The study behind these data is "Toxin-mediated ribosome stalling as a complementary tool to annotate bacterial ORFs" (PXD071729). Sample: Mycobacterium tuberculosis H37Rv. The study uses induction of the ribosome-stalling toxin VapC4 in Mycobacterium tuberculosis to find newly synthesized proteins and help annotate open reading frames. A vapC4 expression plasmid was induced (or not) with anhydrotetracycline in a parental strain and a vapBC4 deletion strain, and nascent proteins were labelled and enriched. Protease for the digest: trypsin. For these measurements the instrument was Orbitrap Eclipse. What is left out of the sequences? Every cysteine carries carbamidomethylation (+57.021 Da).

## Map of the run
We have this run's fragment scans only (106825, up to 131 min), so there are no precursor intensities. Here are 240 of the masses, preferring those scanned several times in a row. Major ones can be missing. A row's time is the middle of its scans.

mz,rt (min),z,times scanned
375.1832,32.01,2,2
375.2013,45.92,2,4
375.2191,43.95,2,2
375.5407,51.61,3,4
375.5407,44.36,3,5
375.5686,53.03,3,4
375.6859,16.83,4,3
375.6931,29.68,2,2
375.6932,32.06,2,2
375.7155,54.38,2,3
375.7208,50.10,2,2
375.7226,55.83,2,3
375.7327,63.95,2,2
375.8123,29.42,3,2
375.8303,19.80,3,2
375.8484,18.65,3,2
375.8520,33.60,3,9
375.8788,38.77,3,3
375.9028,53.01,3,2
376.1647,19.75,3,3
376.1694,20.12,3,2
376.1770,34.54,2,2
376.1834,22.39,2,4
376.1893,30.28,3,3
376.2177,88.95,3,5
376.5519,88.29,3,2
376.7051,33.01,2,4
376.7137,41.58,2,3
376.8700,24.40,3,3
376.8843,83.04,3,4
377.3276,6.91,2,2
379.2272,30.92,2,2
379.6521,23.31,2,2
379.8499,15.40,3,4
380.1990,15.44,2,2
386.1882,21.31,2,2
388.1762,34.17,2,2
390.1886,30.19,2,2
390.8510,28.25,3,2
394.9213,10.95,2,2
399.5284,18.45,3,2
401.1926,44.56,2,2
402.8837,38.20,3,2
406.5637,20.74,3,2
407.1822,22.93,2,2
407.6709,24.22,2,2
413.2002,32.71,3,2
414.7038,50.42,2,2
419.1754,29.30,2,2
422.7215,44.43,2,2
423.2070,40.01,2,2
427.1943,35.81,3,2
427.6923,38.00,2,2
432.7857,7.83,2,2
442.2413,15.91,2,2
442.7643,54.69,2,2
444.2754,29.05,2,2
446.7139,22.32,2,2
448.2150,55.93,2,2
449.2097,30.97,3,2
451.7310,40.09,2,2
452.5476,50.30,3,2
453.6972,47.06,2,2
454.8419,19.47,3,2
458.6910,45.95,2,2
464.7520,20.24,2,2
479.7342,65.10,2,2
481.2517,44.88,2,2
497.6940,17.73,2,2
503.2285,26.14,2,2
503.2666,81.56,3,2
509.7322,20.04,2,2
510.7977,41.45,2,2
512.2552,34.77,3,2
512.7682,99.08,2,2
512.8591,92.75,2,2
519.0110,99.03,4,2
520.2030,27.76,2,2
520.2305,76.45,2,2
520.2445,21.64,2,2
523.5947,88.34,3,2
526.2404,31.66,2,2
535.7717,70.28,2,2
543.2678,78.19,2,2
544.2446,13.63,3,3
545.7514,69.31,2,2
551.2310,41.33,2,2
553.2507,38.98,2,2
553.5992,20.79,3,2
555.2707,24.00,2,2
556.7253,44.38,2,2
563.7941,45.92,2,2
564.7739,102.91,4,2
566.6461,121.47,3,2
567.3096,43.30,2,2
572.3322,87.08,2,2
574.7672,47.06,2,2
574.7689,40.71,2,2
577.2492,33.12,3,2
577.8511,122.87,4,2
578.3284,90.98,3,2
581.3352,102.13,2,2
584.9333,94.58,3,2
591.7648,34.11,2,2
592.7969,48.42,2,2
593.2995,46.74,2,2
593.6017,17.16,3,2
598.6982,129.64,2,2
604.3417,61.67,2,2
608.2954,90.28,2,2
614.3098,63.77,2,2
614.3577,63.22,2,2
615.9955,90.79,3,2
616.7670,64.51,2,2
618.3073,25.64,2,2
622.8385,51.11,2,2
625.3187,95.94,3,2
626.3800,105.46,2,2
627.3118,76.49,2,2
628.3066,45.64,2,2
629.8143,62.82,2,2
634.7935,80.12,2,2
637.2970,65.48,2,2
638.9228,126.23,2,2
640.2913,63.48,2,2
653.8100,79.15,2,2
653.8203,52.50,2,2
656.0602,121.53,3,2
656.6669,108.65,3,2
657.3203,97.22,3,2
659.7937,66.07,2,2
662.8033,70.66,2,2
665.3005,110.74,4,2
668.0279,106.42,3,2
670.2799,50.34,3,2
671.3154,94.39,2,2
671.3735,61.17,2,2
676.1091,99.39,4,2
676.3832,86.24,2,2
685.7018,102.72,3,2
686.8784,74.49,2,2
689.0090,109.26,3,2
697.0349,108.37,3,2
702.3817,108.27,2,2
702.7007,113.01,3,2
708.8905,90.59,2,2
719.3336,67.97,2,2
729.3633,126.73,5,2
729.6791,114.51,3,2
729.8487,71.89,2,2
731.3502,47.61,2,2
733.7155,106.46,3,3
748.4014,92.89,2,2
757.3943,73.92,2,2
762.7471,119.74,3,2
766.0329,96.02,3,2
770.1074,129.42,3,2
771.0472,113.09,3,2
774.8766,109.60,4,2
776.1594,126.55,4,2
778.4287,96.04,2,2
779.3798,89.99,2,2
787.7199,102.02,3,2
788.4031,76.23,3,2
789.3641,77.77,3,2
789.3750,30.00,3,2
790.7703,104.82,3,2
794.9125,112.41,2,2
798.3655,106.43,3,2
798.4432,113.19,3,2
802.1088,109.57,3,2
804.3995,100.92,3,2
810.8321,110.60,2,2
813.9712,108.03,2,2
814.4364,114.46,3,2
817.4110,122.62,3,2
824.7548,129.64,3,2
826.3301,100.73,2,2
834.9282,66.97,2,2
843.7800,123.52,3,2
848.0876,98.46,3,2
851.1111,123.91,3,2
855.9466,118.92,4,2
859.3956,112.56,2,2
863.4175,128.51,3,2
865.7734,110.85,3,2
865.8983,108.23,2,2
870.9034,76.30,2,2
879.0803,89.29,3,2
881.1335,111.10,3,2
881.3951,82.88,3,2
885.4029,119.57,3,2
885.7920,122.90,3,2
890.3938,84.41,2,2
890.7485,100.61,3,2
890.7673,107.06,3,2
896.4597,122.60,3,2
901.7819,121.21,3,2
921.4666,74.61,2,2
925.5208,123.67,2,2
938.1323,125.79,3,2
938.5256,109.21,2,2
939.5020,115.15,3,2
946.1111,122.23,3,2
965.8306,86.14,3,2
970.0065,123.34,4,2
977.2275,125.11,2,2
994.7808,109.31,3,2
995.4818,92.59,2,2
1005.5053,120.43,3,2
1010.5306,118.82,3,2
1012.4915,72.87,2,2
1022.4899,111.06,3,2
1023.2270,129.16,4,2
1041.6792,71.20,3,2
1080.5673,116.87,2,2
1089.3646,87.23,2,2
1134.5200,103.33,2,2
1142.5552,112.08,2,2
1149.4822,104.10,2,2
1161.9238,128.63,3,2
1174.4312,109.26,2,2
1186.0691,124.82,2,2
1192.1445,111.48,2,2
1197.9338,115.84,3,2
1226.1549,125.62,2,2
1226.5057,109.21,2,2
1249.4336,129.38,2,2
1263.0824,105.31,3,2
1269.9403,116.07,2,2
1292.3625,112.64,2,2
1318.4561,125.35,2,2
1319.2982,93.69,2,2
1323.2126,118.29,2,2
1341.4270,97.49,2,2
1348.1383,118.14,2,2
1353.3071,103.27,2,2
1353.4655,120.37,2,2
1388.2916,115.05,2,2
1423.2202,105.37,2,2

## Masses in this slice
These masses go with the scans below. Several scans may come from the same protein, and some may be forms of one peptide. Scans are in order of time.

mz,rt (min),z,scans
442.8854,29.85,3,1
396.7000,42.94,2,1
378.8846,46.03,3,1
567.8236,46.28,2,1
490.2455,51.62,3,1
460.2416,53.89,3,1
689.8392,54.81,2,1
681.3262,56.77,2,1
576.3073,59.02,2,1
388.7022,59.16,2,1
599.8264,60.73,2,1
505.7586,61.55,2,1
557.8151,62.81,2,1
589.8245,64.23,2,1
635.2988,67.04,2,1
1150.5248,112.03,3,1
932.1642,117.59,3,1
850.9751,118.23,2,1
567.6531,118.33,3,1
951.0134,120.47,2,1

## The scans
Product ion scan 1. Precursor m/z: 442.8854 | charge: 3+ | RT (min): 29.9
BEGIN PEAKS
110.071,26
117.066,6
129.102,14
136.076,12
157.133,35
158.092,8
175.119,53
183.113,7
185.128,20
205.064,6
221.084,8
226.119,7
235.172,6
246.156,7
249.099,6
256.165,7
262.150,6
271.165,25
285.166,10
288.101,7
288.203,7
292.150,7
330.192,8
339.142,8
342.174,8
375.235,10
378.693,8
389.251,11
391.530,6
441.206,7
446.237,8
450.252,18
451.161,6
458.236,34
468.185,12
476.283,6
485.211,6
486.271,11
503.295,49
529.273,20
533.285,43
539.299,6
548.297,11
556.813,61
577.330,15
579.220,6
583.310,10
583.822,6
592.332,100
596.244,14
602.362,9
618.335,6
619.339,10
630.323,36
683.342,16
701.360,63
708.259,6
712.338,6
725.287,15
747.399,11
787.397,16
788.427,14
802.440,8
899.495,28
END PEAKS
Ion assignments:
ion	m/z
y1	175.119
y2	288.203
y3	389.251
y4	503.295
y5	602.362
b3	339.142
b4	468.185
b5	596.244
b6	725.287
y1-17	158.092
y4-17	486.271
b4-17	451.161
b5-17	579.220
b6-17	708.259
H immonium	110.071
Sequence: SNHEQEVNTLR
Probability: 0.99

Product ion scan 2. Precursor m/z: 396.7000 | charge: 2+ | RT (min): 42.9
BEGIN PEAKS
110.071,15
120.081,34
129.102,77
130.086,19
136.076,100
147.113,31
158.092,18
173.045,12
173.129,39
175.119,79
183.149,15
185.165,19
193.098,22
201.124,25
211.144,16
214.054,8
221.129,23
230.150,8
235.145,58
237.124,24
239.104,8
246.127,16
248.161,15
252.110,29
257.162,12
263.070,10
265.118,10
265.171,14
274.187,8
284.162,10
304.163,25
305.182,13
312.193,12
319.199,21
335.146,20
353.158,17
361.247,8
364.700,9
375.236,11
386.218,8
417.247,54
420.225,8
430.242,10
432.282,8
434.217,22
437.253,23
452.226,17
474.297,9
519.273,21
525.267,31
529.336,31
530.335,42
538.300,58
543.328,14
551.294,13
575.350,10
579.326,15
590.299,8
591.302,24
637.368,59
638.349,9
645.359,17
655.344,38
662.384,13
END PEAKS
Ion assignments:
ion	m/z
y1	147.113
y4	417.247
y5	530.335
y6	645.359
b2	263.070
y1-18	129.102
y1-17	130.086
p-64^2+	364.700
Sequence: M(ox)DLVNGK
Probability: 0.90
From: Carboxylic acid reductase (car, Q50631)
Likely co-fragmented peptide: NHTVVIGYGTK, charge 3, m/z 396.88; its peaks: y2 248.161, b2 252.110, y3 305.182, b3 353.158, b4 452.226, y5 525.267, b5 551.294, y6 638.349

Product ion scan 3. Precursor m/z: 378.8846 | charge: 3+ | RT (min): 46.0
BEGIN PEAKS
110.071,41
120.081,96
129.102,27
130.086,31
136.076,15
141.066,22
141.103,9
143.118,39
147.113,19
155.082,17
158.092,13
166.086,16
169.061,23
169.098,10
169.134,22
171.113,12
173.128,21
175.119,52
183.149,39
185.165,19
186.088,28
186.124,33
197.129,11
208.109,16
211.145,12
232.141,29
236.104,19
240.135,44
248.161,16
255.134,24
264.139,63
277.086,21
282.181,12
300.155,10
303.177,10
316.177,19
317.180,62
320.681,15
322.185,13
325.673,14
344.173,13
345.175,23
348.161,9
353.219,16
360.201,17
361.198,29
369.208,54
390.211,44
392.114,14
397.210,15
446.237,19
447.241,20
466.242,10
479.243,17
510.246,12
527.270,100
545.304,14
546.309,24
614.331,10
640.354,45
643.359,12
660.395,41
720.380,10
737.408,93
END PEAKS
Ion assignments:
ion	m/z
y1	175.119
y3	390.211
y4	527.270
y4^2+	264.139
y5	640.354
y5^2+	320.681
y6	737.408
y6^2+	369.208
b2	186.088
y4-17	510.246
y4-18^2+	255.134
y6-17	720.380
y6-18^2+	360.201
b2-17	169.061
a2	158.092
LHTN internal	466.242
H immonium	110.071
Sequence: ANVIPLHTNR
Probability: 0.99
From: Uncharacterized protein Rv0502 (Rv0502, P9WKT1)

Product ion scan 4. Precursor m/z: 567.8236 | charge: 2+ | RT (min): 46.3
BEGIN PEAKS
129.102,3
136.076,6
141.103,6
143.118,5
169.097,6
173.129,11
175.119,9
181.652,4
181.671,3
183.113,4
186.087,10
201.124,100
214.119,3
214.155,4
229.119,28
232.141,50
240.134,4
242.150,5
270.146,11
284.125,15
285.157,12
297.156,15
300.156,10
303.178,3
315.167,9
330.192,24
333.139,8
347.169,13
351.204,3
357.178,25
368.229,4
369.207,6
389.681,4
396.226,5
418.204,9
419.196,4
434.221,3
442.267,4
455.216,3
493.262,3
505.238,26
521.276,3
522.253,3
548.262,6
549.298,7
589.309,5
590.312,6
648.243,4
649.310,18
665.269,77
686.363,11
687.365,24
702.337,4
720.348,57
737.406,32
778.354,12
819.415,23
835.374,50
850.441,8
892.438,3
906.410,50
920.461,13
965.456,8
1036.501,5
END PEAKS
Same neutral mass as scan 3, at another charge and at about the same time. The peaks in common include that scan's b2, y1, y6 and y6^2+.
Ion assignments:
ion	m/z
y1	175.119
y6	737.406
y6^2+	369.207
b2	186.087
b3	285.157
Sequence: ANVIPLHTNR
Probability: 0.90
From: Uncharacterized protein Rv0502 (Rv0502, P9WKT1)
Likely co-fragmented peptide: GGVTVATNMAGR, charge 2, m/z 567.29; its peaks: b3 214.119, y2 232.141, y3 303.178, b4 315.167, y4 434.221, y5 548.262, y6 649.310, y7 720.348, y8 819.415, y9 920.461

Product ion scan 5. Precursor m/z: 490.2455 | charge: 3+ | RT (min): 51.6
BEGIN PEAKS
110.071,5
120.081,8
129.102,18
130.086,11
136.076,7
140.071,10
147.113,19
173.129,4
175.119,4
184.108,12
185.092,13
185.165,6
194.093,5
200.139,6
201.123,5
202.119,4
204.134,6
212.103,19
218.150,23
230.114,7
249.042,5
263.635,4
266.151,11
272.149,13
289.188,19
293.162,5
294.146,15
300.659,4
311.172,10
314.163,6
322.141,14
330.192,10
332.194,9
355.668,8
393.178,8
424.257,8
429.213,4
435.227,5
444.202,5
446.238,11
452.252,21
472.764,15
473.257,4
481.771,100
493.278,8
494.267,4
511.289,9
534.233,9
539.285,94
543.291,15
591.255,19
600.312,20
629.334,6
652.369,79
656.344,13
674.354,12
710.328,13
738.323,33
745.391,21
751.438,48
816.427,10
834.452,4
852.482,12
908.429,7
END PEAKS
Ion assignments:
ion	m/z
y1	147.113
y2	204.134
y4	332.194
y5	446.238
y6	543.291
y6^2+	272.149
y7	600.312
y7^2+	300.659
y1-18	129.102
y1-17	130.086
y5-17	429.213
y6-17^2+	263.635
b5-18	534.233
b6-18	591.255
b7-18	738.323
b9-18	908.429
H immonium	110.071
F immonium	120.081
Sequence: EGEVHGFLGPNGAGK
Probability: 0.90
From: Multidrug efflux system ATP-binding protein Rv1218c (Rv1218c, O86311)
Likely co-fragmented peptide: QTVLSYAAK, charge 2, m/z 490.77; its peaks: y2 218.150, b2 230.114, y3 289.188, y4 452.252, y5 539.285, y6 652.369, y7 751.438, y8 852.482

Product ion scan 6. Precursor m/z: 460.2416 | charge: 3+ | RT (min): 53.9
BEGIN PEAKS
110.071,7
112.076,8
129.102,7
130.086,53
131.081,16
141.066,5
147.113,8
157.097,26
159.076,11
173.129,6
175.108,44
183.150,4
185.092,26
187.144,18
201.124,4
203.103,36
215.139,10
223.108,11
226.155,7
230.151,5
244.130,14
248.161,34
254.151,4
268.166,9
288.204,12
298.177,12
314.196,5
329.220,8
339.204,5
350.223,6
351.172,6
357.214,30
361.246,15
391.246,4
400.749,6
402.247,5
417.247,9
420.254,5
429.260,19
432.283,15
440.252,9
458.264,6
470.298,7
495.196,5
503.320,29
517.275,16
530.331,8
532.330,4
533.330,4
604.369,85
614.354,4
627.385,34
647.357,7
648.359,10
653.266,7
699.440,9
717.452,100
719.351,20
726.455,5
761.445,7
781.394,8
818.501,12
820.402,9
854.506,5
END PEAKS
Ion assignments:
ion	m/z
y2	288.204
y3	417.247
y4	530.331
y5	627.385
y5^2+	314.196
y6	726.455
y7	854.506
b2	159.076
b6	653.266
b2-18	141.066
a2	131.081
H immonium	110.071
Sequence: SADNHQVPIEIR
Probability: 0.90
From: Multidrug efflux system ATP-binding protein Rv1218c (Rv1218c, O86311)

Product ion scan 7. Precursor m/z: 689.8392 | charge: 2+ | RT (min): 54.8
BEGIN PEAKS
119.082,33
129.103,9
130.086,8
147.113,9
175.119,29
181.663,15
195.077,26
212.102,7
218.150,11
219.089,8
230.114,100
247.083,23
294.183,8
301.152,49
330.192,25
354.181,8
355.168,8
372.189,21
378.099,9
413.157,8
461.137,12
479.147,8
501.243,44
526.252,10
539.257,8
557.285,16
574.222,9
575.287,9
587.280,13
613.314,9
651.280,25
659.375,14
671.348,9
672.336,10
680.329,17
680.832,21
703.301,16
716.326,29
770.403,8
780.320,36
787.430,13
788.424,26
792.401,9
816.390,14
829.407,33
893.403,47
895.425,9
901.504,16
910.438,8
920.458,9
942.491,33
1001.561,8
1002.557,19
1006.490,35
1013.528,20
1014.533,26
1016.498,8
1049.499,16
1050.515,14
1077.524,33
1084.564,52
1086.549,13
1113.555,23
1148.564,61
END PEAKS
Ion assignments:
ion	m/z
y1	175.119
y4	501.243
y6	703.301
y7	816.390
y9	1016.498
y10	1113.555
y10^2+	557.285
p-18^2+	680.832
Sequence: QHPSLLSDPNDR
Probability: 0.90
From: Uncharacterized protein Rv0502 (Rv0502, P9WKT1)
Likely co-fragmented peptide: TQAALLEAM(ox)EER, charge 2, m/z 689.34; its peaks: b2 230.114, b3 301.152, b4 372.189, y5 651.280, y6 780.320, y7 893.403, y8 1006.490, y9 1077.524, y10 1148.564

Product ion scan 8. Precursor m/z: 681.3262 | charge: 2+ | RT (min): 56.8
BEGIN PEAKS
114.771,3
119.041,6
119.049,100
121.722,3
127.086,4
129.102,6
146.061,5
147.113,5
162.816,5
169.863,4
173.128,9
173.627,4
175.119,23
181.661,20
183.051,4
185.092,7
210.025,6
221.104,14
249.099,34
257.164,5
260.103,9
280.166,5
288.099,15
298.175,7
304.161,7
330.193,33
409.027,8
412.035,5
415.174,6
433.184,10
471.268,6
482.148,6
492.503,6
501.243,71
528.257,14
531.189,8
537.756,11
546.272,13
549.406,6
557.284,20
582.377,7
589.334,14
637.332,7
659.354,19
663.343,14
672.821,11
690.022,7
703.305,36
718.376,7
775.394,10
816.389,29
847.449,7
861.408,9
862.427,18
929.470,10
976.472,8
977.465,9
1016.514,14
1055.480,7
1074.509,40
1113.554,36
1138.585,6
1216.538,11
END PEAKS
Compared with scan 7, the neutral mass is about 17.03 Da lighter. Shared peaks include scan 7's y1, y4, y6, y7, y9, y10 and y10^2+.
Ion assignments:
ion	m/z
y1	175.119
y4	501.243
y6	703.305
y7	816.389
y8	929.470
y9	1016.514
y10	1113.554
y10^2+	557.284
b2	249.099
b4	433.184
b5	546.272
b6	659.354
b8	861.408
b4-18	415.174
b5-18	528.257
b10-17	1055.480
a2	221.104
p-17^2+	672.821
PS internal	185.092
PSL-18 internal	280.166
PSL internal	298.175
Sequence: (pyro)-QHPSLLSDPNDR
Probability: 0.99
From: Uncharacterized protein Rv0502 (Rv0502, P9WKT1)

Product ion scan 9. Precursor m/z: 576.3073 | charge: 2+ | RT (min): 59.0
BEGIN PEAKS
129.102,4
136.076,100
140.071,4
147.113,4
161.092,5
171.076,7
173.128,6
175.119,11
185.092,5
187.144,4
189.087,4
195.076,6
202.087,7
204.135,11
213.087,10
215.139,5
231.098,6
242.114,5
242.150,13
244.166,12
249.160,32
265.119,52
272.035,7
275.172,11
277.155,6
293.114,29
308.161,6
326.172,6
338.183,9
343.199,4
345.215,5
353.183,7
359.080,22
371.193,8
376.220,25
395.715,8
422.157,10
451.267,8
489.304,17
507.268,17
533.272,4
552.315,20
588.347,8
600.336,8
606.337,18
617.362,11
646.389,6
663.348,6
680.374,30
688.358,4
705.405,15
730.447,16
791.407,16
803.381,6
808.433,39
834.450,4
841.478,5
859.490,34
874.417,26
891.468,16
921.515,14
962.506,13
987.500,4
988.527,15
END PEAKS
Ion assignments:
ion	m/z
y1	175.119
y2	338.183
y3	451.267
y4	552.315
y5	680.374
y6	808.433
y7	921.515
b2	231.098
y5-17	663.348
y6-17	791.407
y6-18^2+	395.715
b2-18	213.087
b3-18	326.172
TIQ internal	343.199
Y immonium	136.076
Sequence: ETIQQTLYR
Probability: 0.99
From: Uncharacterized protein Rv0502 (Rv0502, P9WKT1)
Likely co-fragmented peptide: TSAGEVVGFGAR, charge 2, m/z 575.80; its peaks: b2 189.087, y5 507.268, y6 606.337, y7 705.405, y8 834.450, y9 891.468, y10 962.506

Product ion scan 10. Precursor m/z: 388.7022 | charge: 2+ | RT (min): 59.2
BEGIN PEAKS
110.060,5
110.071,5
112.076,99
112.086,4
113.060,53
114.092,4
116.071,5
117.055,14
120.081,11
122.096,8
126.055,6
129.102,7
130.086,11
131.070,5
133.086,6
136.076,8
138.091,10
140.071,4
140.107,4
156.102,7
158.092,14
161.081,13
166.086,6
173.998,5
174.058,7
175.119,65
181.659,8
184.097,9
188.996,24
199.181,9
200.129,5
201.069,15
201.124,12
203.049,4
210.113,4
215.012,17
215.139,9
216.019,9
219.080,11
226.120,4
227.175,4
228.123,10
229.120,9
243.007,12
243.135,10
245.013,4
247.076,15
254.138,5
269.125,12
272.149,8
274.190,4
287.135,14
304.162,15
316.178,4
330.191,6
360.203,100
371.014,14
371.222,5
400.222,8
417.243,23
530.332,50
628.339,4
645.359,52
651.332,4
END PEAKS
Relative to scan 2, this peptide measures about 16.00 Da lighter. The peaks in common include that scan's y4, y5 and y6. Shifted by that mass: that scan's b2 to 247.076.
Ion assignments:
ion	m/z
y4	417.243
y5	530.332
y6	645.359
b2	247.076
y1-18	129.102
y1-17	130.086
y4-17	400.222
y6-17	628.339
a2	219.080
Sequence: MDLVNGK
Probability: 0.95
From: Carboxylic acid reductase (car, Q50631)

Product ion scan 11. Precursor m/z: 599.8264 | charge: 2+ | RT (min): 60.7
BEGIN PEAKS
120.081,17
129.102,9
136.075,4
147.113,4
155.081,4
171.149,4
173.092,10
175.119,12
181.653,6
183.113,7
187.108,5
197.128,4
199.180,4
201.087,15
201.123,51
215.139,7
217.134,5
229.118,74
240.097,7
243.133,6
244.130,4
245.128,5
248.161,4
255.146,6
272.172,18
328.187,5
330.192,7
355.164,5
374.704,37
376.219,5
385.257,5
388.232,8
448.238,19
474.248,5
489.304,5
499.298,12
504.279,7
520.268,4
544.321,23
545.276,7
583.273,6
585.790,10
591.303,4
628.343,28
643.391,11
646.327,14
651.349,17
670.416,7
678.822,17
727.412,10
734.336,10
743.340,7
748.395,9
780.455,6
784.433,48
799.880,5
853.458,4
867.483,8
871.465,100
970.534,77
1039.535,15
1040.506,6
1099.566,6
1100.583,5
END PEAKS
Ion assignments:
ion	m/z
y1	175.119
y2	272.172
y3	385.257
y4	499.298
y5	628.343
y6	727.412
y7	784.433
y8	871.465
y9	970.534
y10	1099.566
b2	229.118
b3	328.187
y2-17	255.146
y8-18	853.458
a2	201.123
VS internal	187.108
VSG internal	244.130
Sequence: VEVSGVENIPR
Probability: 0.99
From: Uncharacterized protein Rv0502 (Rv0502, P9WKT1)

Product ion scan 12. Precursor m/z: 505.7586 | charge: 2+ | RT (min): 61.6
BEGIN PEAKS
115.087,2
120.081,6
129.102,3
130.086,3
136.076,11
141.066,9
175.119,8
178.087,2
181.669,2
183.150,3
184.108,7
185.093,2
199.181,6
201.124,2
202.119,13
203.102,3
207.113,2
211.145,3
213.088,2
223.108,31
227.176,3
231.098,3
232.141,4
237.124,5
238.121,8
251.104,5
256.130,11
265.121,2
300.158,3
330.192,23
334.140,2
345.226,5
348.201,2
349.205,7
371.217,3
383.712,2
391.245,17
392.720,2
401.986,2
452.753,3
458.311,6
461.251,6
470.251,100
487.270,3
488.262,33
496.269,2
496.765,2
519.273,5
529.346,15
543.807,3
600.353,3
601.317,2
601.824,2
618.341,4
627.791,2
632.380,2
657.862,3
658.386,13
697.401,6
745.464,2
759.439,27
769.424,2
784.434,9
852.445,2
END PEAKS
Ion assignments:
ion	m/z
y1	175.119
y4	519.273
y5	618.341
y7	852.445
y5-17	601.317
b2-18	141.066
F immonium	120.081
Sequence: ASSFVALCR
Probability: 0.90
From: Transglutaminase-like domain-containing protein (Rv0790c, I6XWA9)
Likely co-fragmented peptide: SYTEALIGR, charge 2, m/z 505.27; its peaks: y2 232.141, b2 251.104, y3 345.226, y4 458.311, y5 529.346, y6 658.386, y7 759.439

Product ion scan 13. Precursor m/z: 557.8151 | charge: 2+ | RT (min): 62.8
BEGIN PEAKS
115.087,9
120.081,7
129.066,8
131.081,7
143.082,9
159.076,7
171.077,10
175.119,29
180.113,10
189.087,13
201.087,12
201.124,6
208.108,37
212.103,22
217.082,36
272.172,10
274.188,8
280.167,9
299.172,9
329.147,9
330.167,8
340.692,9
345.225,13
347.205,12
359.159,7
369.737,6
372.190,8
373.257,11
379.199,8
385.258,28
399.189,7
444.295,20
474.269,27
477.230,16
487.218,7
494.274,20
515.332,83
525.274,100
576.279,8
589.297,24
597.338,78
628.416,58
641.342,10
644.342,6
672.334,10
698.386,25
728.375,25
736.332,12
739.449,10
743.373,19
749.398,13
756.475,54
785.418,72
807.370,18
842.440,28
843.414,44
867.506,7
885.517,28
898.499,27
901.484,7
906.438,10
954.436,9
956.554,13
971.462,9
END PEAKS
Ion assignments:
ion	m/z
y1	175.119
y2	274.188
y3	373.257
y4	444.295
y5	515.332
y6	628.416
y7	756.475
y8	885.517
y9	956.554
b2	159.076
b4	359.159
b5	487.218
y7-17	739.449
y8-18	867.506
b3-18	212.103
a2	131.081
AEQ internal	329.147
Sequence: ASAEQIAAVVR
Probability: 0.99
From: Uncharacterized protein Rv0502 (Rv0502, P9WKT1)
Likely co-fragmented peptide: TDLSTPDLPR, charge 2, m/z 557.79; its peaks: b2 217.082, y2 272.172, b3 330.167, y3 385.258, y5 597.338, y6 698.386, y7 785.418, b8 843.414, y8 898.499

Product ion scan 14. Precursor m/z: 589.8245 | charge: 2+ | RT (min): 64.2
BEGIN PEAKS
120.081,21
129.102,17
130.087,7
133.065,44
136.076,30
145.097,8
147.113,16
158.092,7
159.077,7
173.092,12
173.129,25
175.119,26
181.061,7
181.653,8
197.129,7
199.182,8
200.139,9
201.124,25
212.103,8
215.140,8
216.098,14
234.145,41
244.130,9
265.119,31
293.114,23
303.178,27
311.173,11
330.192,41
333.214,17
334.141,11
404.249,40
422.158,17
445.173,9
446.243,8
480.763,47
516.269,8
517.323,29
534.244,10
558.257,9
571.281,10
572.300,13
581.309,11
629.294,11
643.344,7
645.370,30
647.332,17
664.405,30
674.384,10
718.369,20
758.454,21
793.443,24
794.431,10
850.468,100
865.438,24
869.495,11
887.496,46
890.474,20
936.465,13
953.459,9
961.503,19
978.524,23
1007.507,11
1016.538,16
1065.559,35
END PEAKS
Ion assignments:
ion	m/z
y1	147.113
y2	234.145
y3	333.214
y4	404.249
y6	664.405
y7	793.443
y8	850.468
y9	978.524
y10	1065.559
b2	201.124
y1-18	129.102
y1-17	130.087
y9-17	961.503
y9-18^2+	480.763
b3-18	311.173
a2	173.129
p-17^2+	581.309
GEF internal	334.141
F immonium	120.081
Sequence: LSQGEFIAVSK
Probability: 0.99
From: Carboxylic acid reductase (car, Q50631)

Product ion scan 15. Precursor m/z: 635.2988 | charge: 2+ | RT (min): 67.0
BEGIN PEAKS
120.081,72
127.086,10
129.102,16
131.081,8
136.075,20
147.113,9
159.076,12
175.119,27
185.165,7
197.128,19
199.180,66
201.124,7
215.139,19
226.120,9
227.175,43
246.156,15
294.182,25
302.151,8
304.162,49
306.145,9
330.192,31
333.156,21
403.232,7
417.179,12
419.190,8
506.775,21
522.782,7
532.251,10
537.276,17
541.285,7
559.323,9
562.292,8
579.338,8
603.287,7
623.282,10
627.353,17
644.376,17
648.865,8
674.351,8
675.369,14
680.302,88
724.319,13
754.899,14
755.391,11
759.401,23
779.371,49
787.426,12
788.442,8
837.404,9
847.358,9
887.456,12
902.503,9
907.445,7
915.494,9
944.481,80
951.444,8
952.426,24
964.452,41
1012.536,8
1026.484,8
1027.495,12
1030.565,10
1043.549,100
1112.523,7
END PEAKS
Ion assignments:
ion	m/z
y1	175.119
y2	304.162
y3	419.190
y5	623.282
y6	680.302
y7	779.371
y9	964.452
b2	159.076
b3	306.145
a2	131.081
FGQ internal	333.156
F immonium	120.081
Sequence: SAFGQVGGFDER
Probability: 0.99
From: N-acetylglucosaminyl-diphospho-decaprenol L-rhamnosyltransferase (wbbL, P9WMY3)
Likely co-fragmented peptide: IIVGQDQLVER, charge 2, m/z 635.36; its peaks: b2 227.175, y3 403.232, y5 644.376, y6 759.401, y7 887.456, y8 944.481, y9 1043.549

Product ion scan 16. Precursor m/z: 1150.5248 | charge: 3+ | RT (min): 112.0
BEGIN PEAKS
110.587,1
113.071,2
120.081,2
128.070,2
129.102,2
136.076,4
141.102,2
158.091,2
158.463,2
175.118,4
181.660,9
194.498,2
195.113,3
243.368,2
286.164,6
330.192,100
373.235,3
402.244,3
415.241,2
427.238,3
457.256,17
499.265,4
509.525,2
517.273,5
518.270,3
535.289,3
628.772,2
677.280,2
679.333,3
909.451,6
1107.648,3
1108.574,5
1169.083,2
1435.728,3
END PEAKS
Ion assignments:
ion	m/z
y1	175.118
y3	402.244
y4	517.273
y9	1108.574
y12	1435.728
b5	518.270
y1-17	158.091
y4-18	499.265
F immonium	120.081
Y immonium	136.076
Sequence: IAFGEPICTADYASTDADDPMVTFELTDQVR isolated at M+1
Probability: 0.60
From: Uncharacterized protein Rv0502 (Rv0502, P9WKT1), if the peptide is right

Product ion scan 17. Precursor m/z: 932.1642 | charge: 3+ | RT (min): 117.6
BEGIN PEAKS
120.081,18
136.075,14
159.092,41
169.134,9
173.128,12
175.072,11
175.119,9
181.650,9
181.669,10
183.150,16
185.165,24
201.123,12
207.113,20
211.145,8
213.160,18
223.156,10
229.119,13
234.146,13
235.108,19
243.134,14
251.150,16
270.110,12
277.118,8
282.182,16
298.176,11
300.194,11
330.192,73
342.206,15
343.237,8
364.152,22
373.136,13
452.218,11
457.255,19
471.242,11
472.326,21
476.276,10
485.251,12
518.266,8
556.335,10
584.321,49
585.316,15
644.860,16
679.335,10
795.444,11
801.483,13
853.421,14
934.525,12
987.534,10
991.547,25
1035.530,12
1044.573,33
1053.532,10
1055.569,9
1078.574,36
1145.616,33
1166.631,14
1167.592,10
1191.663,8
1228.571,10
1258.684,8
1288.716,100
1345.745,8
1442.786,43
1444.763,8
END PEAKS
Ion assignments:
ion	m/z
y1	175.119
y4	472.326
y7	801.483
y9	987.534
y10	1044.573
y11	1145.616
y12	1258.684
y13	1345.745
y14	1442.786
b2	251.150
b4	485.251
b5	584.321
b8	853.421
b10	1053.532
b11	1166.631
y6-17^2+	342.206
y8-17^2+	457.255
b10-18	1035.530
b10-18^2+	518.266
a2	223.156
PGD internal	270.110
PSL internal	298.176
Y immonium	136.075
W immonium	159.092
Sequence: HIAYVPGDVTLWPSLTGGETIDLLAR
Probability: 0.99
From: Multidrug efflux system ATP-binding protein Rv1218c (Rv1218c, O86311)
Likely co-fragmented peptide: IVSFEPLSGPFTILESK, charge 2, m/z 932.51; its peaks: b2 213.160, y2 234.146, b3 300.194, y4 476.276, y8 934.525, y9 991.547, y10 1078.574, y11 1191.663, y12 1288.716

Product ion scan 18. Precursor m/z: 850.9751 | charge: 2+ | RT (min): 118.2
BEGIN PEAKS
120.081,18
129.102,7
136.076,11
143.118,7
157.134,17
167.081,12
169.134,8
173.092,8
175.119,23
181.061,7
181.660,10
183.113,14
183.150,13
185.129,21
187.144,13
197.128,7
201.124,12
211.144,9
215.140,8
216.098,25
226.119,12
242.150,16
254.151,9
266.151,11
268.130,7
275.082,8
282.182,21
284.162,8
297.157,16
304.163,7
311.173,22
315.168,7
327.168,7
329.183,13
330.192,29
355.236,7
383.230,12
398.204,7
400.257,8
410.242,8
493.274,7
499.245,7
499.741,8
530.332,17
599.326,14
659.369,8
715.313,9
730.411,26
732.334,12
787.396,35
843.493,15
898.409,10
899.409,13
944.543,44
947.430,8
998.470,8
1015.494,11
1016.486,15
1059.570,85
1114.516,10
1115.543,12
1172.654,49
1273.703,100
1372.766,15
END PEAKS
Ion assignments:
ion	m/z
y1	175.119
y2	304.163
y4	530.332
y5	659.369
y6	730.411
y7	843.493
y8	944.543
y9	1059.570
y10	1172.654
y11	1273.703
y12	1372.766
b2	185.129
b3	242.150
b4	329.183
b4-18	311.173
b5-18	410.242
a2	157.134
VT-18 internal	183.113
TI-28 internal	187.144
TI-18 internal	197.128
VT internal	201.124
TI internal	215.140
AGS internal	216.098
AGSV internal	315.168
Sequence: LAGSVTIDTLAELIER
Probability: 0.99
From: Carboxylic acid reductase (car, Q50631)

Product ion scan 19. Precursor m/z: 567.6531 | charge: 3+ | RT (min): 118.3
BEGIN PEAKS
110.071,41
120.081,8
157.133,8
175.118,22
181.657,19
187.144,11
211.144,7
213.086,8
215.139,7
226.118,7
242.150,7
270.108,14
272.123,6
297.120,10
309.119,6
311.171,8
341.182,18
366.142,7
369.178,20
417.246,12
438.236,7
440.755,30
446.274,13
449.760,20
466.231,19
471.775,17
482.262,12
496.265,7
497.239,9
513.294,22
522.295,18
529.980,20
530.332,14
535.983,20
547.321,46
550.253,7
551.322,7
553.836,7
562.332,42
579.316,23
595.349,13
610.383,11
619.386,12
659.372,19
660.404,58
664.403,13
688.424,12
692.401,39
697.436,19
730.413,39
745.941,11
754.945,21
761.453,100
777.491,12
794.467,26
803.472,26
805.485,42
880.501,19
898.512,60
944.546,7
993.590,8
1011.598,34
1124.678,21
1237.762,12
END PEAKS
Same neutral mass as scan 18, in a different charge state and at about the same time. The peaks in common include scan 18's b3, y1, y4, y5, y6 and y8.
Ion assignments:
ion	m/z
y1	175.118
y3	417.246
y4	530.332
y5	659.372
y6	730.413
y8	944.546
b3	242.150
y4-17	513.294
b4-18	311.171
a2	157.133
Sequence: LAGSVTIDTLAELIER
Probability: 0.90
From: Carboxylic acid reductase (car, Q50631)

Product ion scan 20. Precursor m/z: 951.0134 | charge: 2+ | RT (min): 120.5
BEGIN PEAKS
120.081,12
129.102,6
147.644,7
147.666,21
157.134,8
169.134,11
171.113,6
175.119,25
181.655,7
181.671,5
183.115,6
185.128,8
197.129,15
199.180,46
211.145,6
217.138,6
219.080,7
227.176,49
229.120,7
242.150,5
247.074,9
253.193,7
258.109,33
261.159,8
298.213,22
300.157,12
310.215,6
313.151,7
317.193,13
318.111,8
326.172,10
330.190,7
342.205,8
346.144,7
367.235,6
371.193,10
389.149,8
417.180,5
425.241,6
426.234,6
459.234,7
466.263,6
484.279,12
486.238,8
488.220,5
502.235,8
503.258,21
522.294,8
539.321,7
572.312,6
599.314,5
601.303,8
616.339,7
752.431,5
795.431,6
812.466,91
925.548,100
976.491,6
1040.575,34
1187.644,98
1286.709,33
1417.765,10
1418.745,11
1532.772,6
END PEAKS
Ion assignments:
ion	m/z
y1	175.119
y3	317.193
y5	503.258
y6	616.339
y8	812.466
y9	925.548
y10	1040.575
y11	1187.644
y12	1286.709
y13	1417.765
y14	1532.772
b2	227.176
b3	298.213
b5	484.279
b9	976.491
y6-17	599.314
y8-17	795.431
b5-18	466.263
a2	199.180
LA-28 internal	157.134
PV-28 internal	169.134
IG internal	171.113
LA internal	185.128
PV internal	197.129
LP internal	211.145
DM-28 internal	219.080
DL internal	229.120
DM internal	247.074
AAD internal	258.109
IGE internal	300.157
LPV internal	310.215
ADM internal	318.111
DLP internal	326.172
DMV internal	346.144
PVIG internal	367.235
LAAD internal	371.193
AADM internal	389.149
ADMV internal	417.180
DLPV internal	425.241
F immonium	120.081
Sequence: LLAADMVFDLPVIGEAAR
Probability: 0.99
From: Uncharacterized protein Rv0502 (Rv0502, P9WKT1)

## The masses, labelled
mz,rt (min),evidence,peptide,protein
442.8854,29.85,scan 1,SNHEQEVNTLR,-
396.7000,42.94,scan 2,M(ox)DLVNGK,car
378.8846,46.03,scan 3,ANVIPLHTNR,Rv0502
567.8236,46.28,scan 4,ANVIPLHTNR,Rv0502
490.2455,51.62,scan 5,EGEVHGFLGPNGAGK,Rv1218c
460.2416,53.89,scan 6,SADNHQVPIEIR,Rv1218c
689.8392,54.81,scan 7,QHPSLLSDPNDR,Rv0502
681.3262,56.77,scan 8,(pyro)-QHPSLLSDPNDR,Rv0502
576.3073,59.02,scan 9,ETIQQTLYR,Rv0502
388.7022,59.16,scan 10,MDLVNGK,car
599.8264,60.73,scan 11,VEVSGVENIPR,Rv0502
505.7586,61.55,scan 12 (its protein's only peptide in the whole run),ASSFVALCR,Transglutaminase-like domain-containing protein (I6XWA9) (rests on one peptide)
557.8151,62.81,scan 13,ASAEQIAAVVR,Rv0502
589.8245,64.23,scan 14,LSQGEFIAVSK,car
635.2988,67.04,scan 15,SAFGQVGGFDER,wbbL
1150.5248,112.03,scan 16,IAFGEPICTADYASTDADDPMVTFELTDQVR isolated at M+1 (uncertain),"Rv0502, if the peptide is right"
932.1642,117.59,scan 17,HIAYVPGDVTLWPSLTGGETIDLLAR,Rv1218c
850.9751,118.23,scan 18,LAGSVTIDTLAELIER,car
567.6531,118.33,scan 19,LAGSVTIDTLAELIER,car
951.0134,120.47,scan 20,LLAADMVFDLPVIGEAAR,Rv0502

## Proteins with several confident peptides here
- Scans 2, 10, 14, 18 and 19: 3 peptides of Carboxylic acid reductase (car, Q50631). These scans cover residues 207-222, 507-517 and 792-798 of its 1168 residues.
- Scans 3, 4, 7, 8, 9, 11, 13 and 20: 6 peptides of Uncharacterized protein Rv0502 (Rv0502, P9WKT1). These scans cover residues 10-19, 36-58, 130-140, 177-194 and 339-347 of its 358 residues. Scan 16 may belong here too.
- Scans 5, 6 and 17: 3 peptides of Multidrug efflux system ATP-binding protein Rv1218c (Rv1218c, O86311). These scans cover residues 2-13, 34-48 and 83-108 of its 311 residues.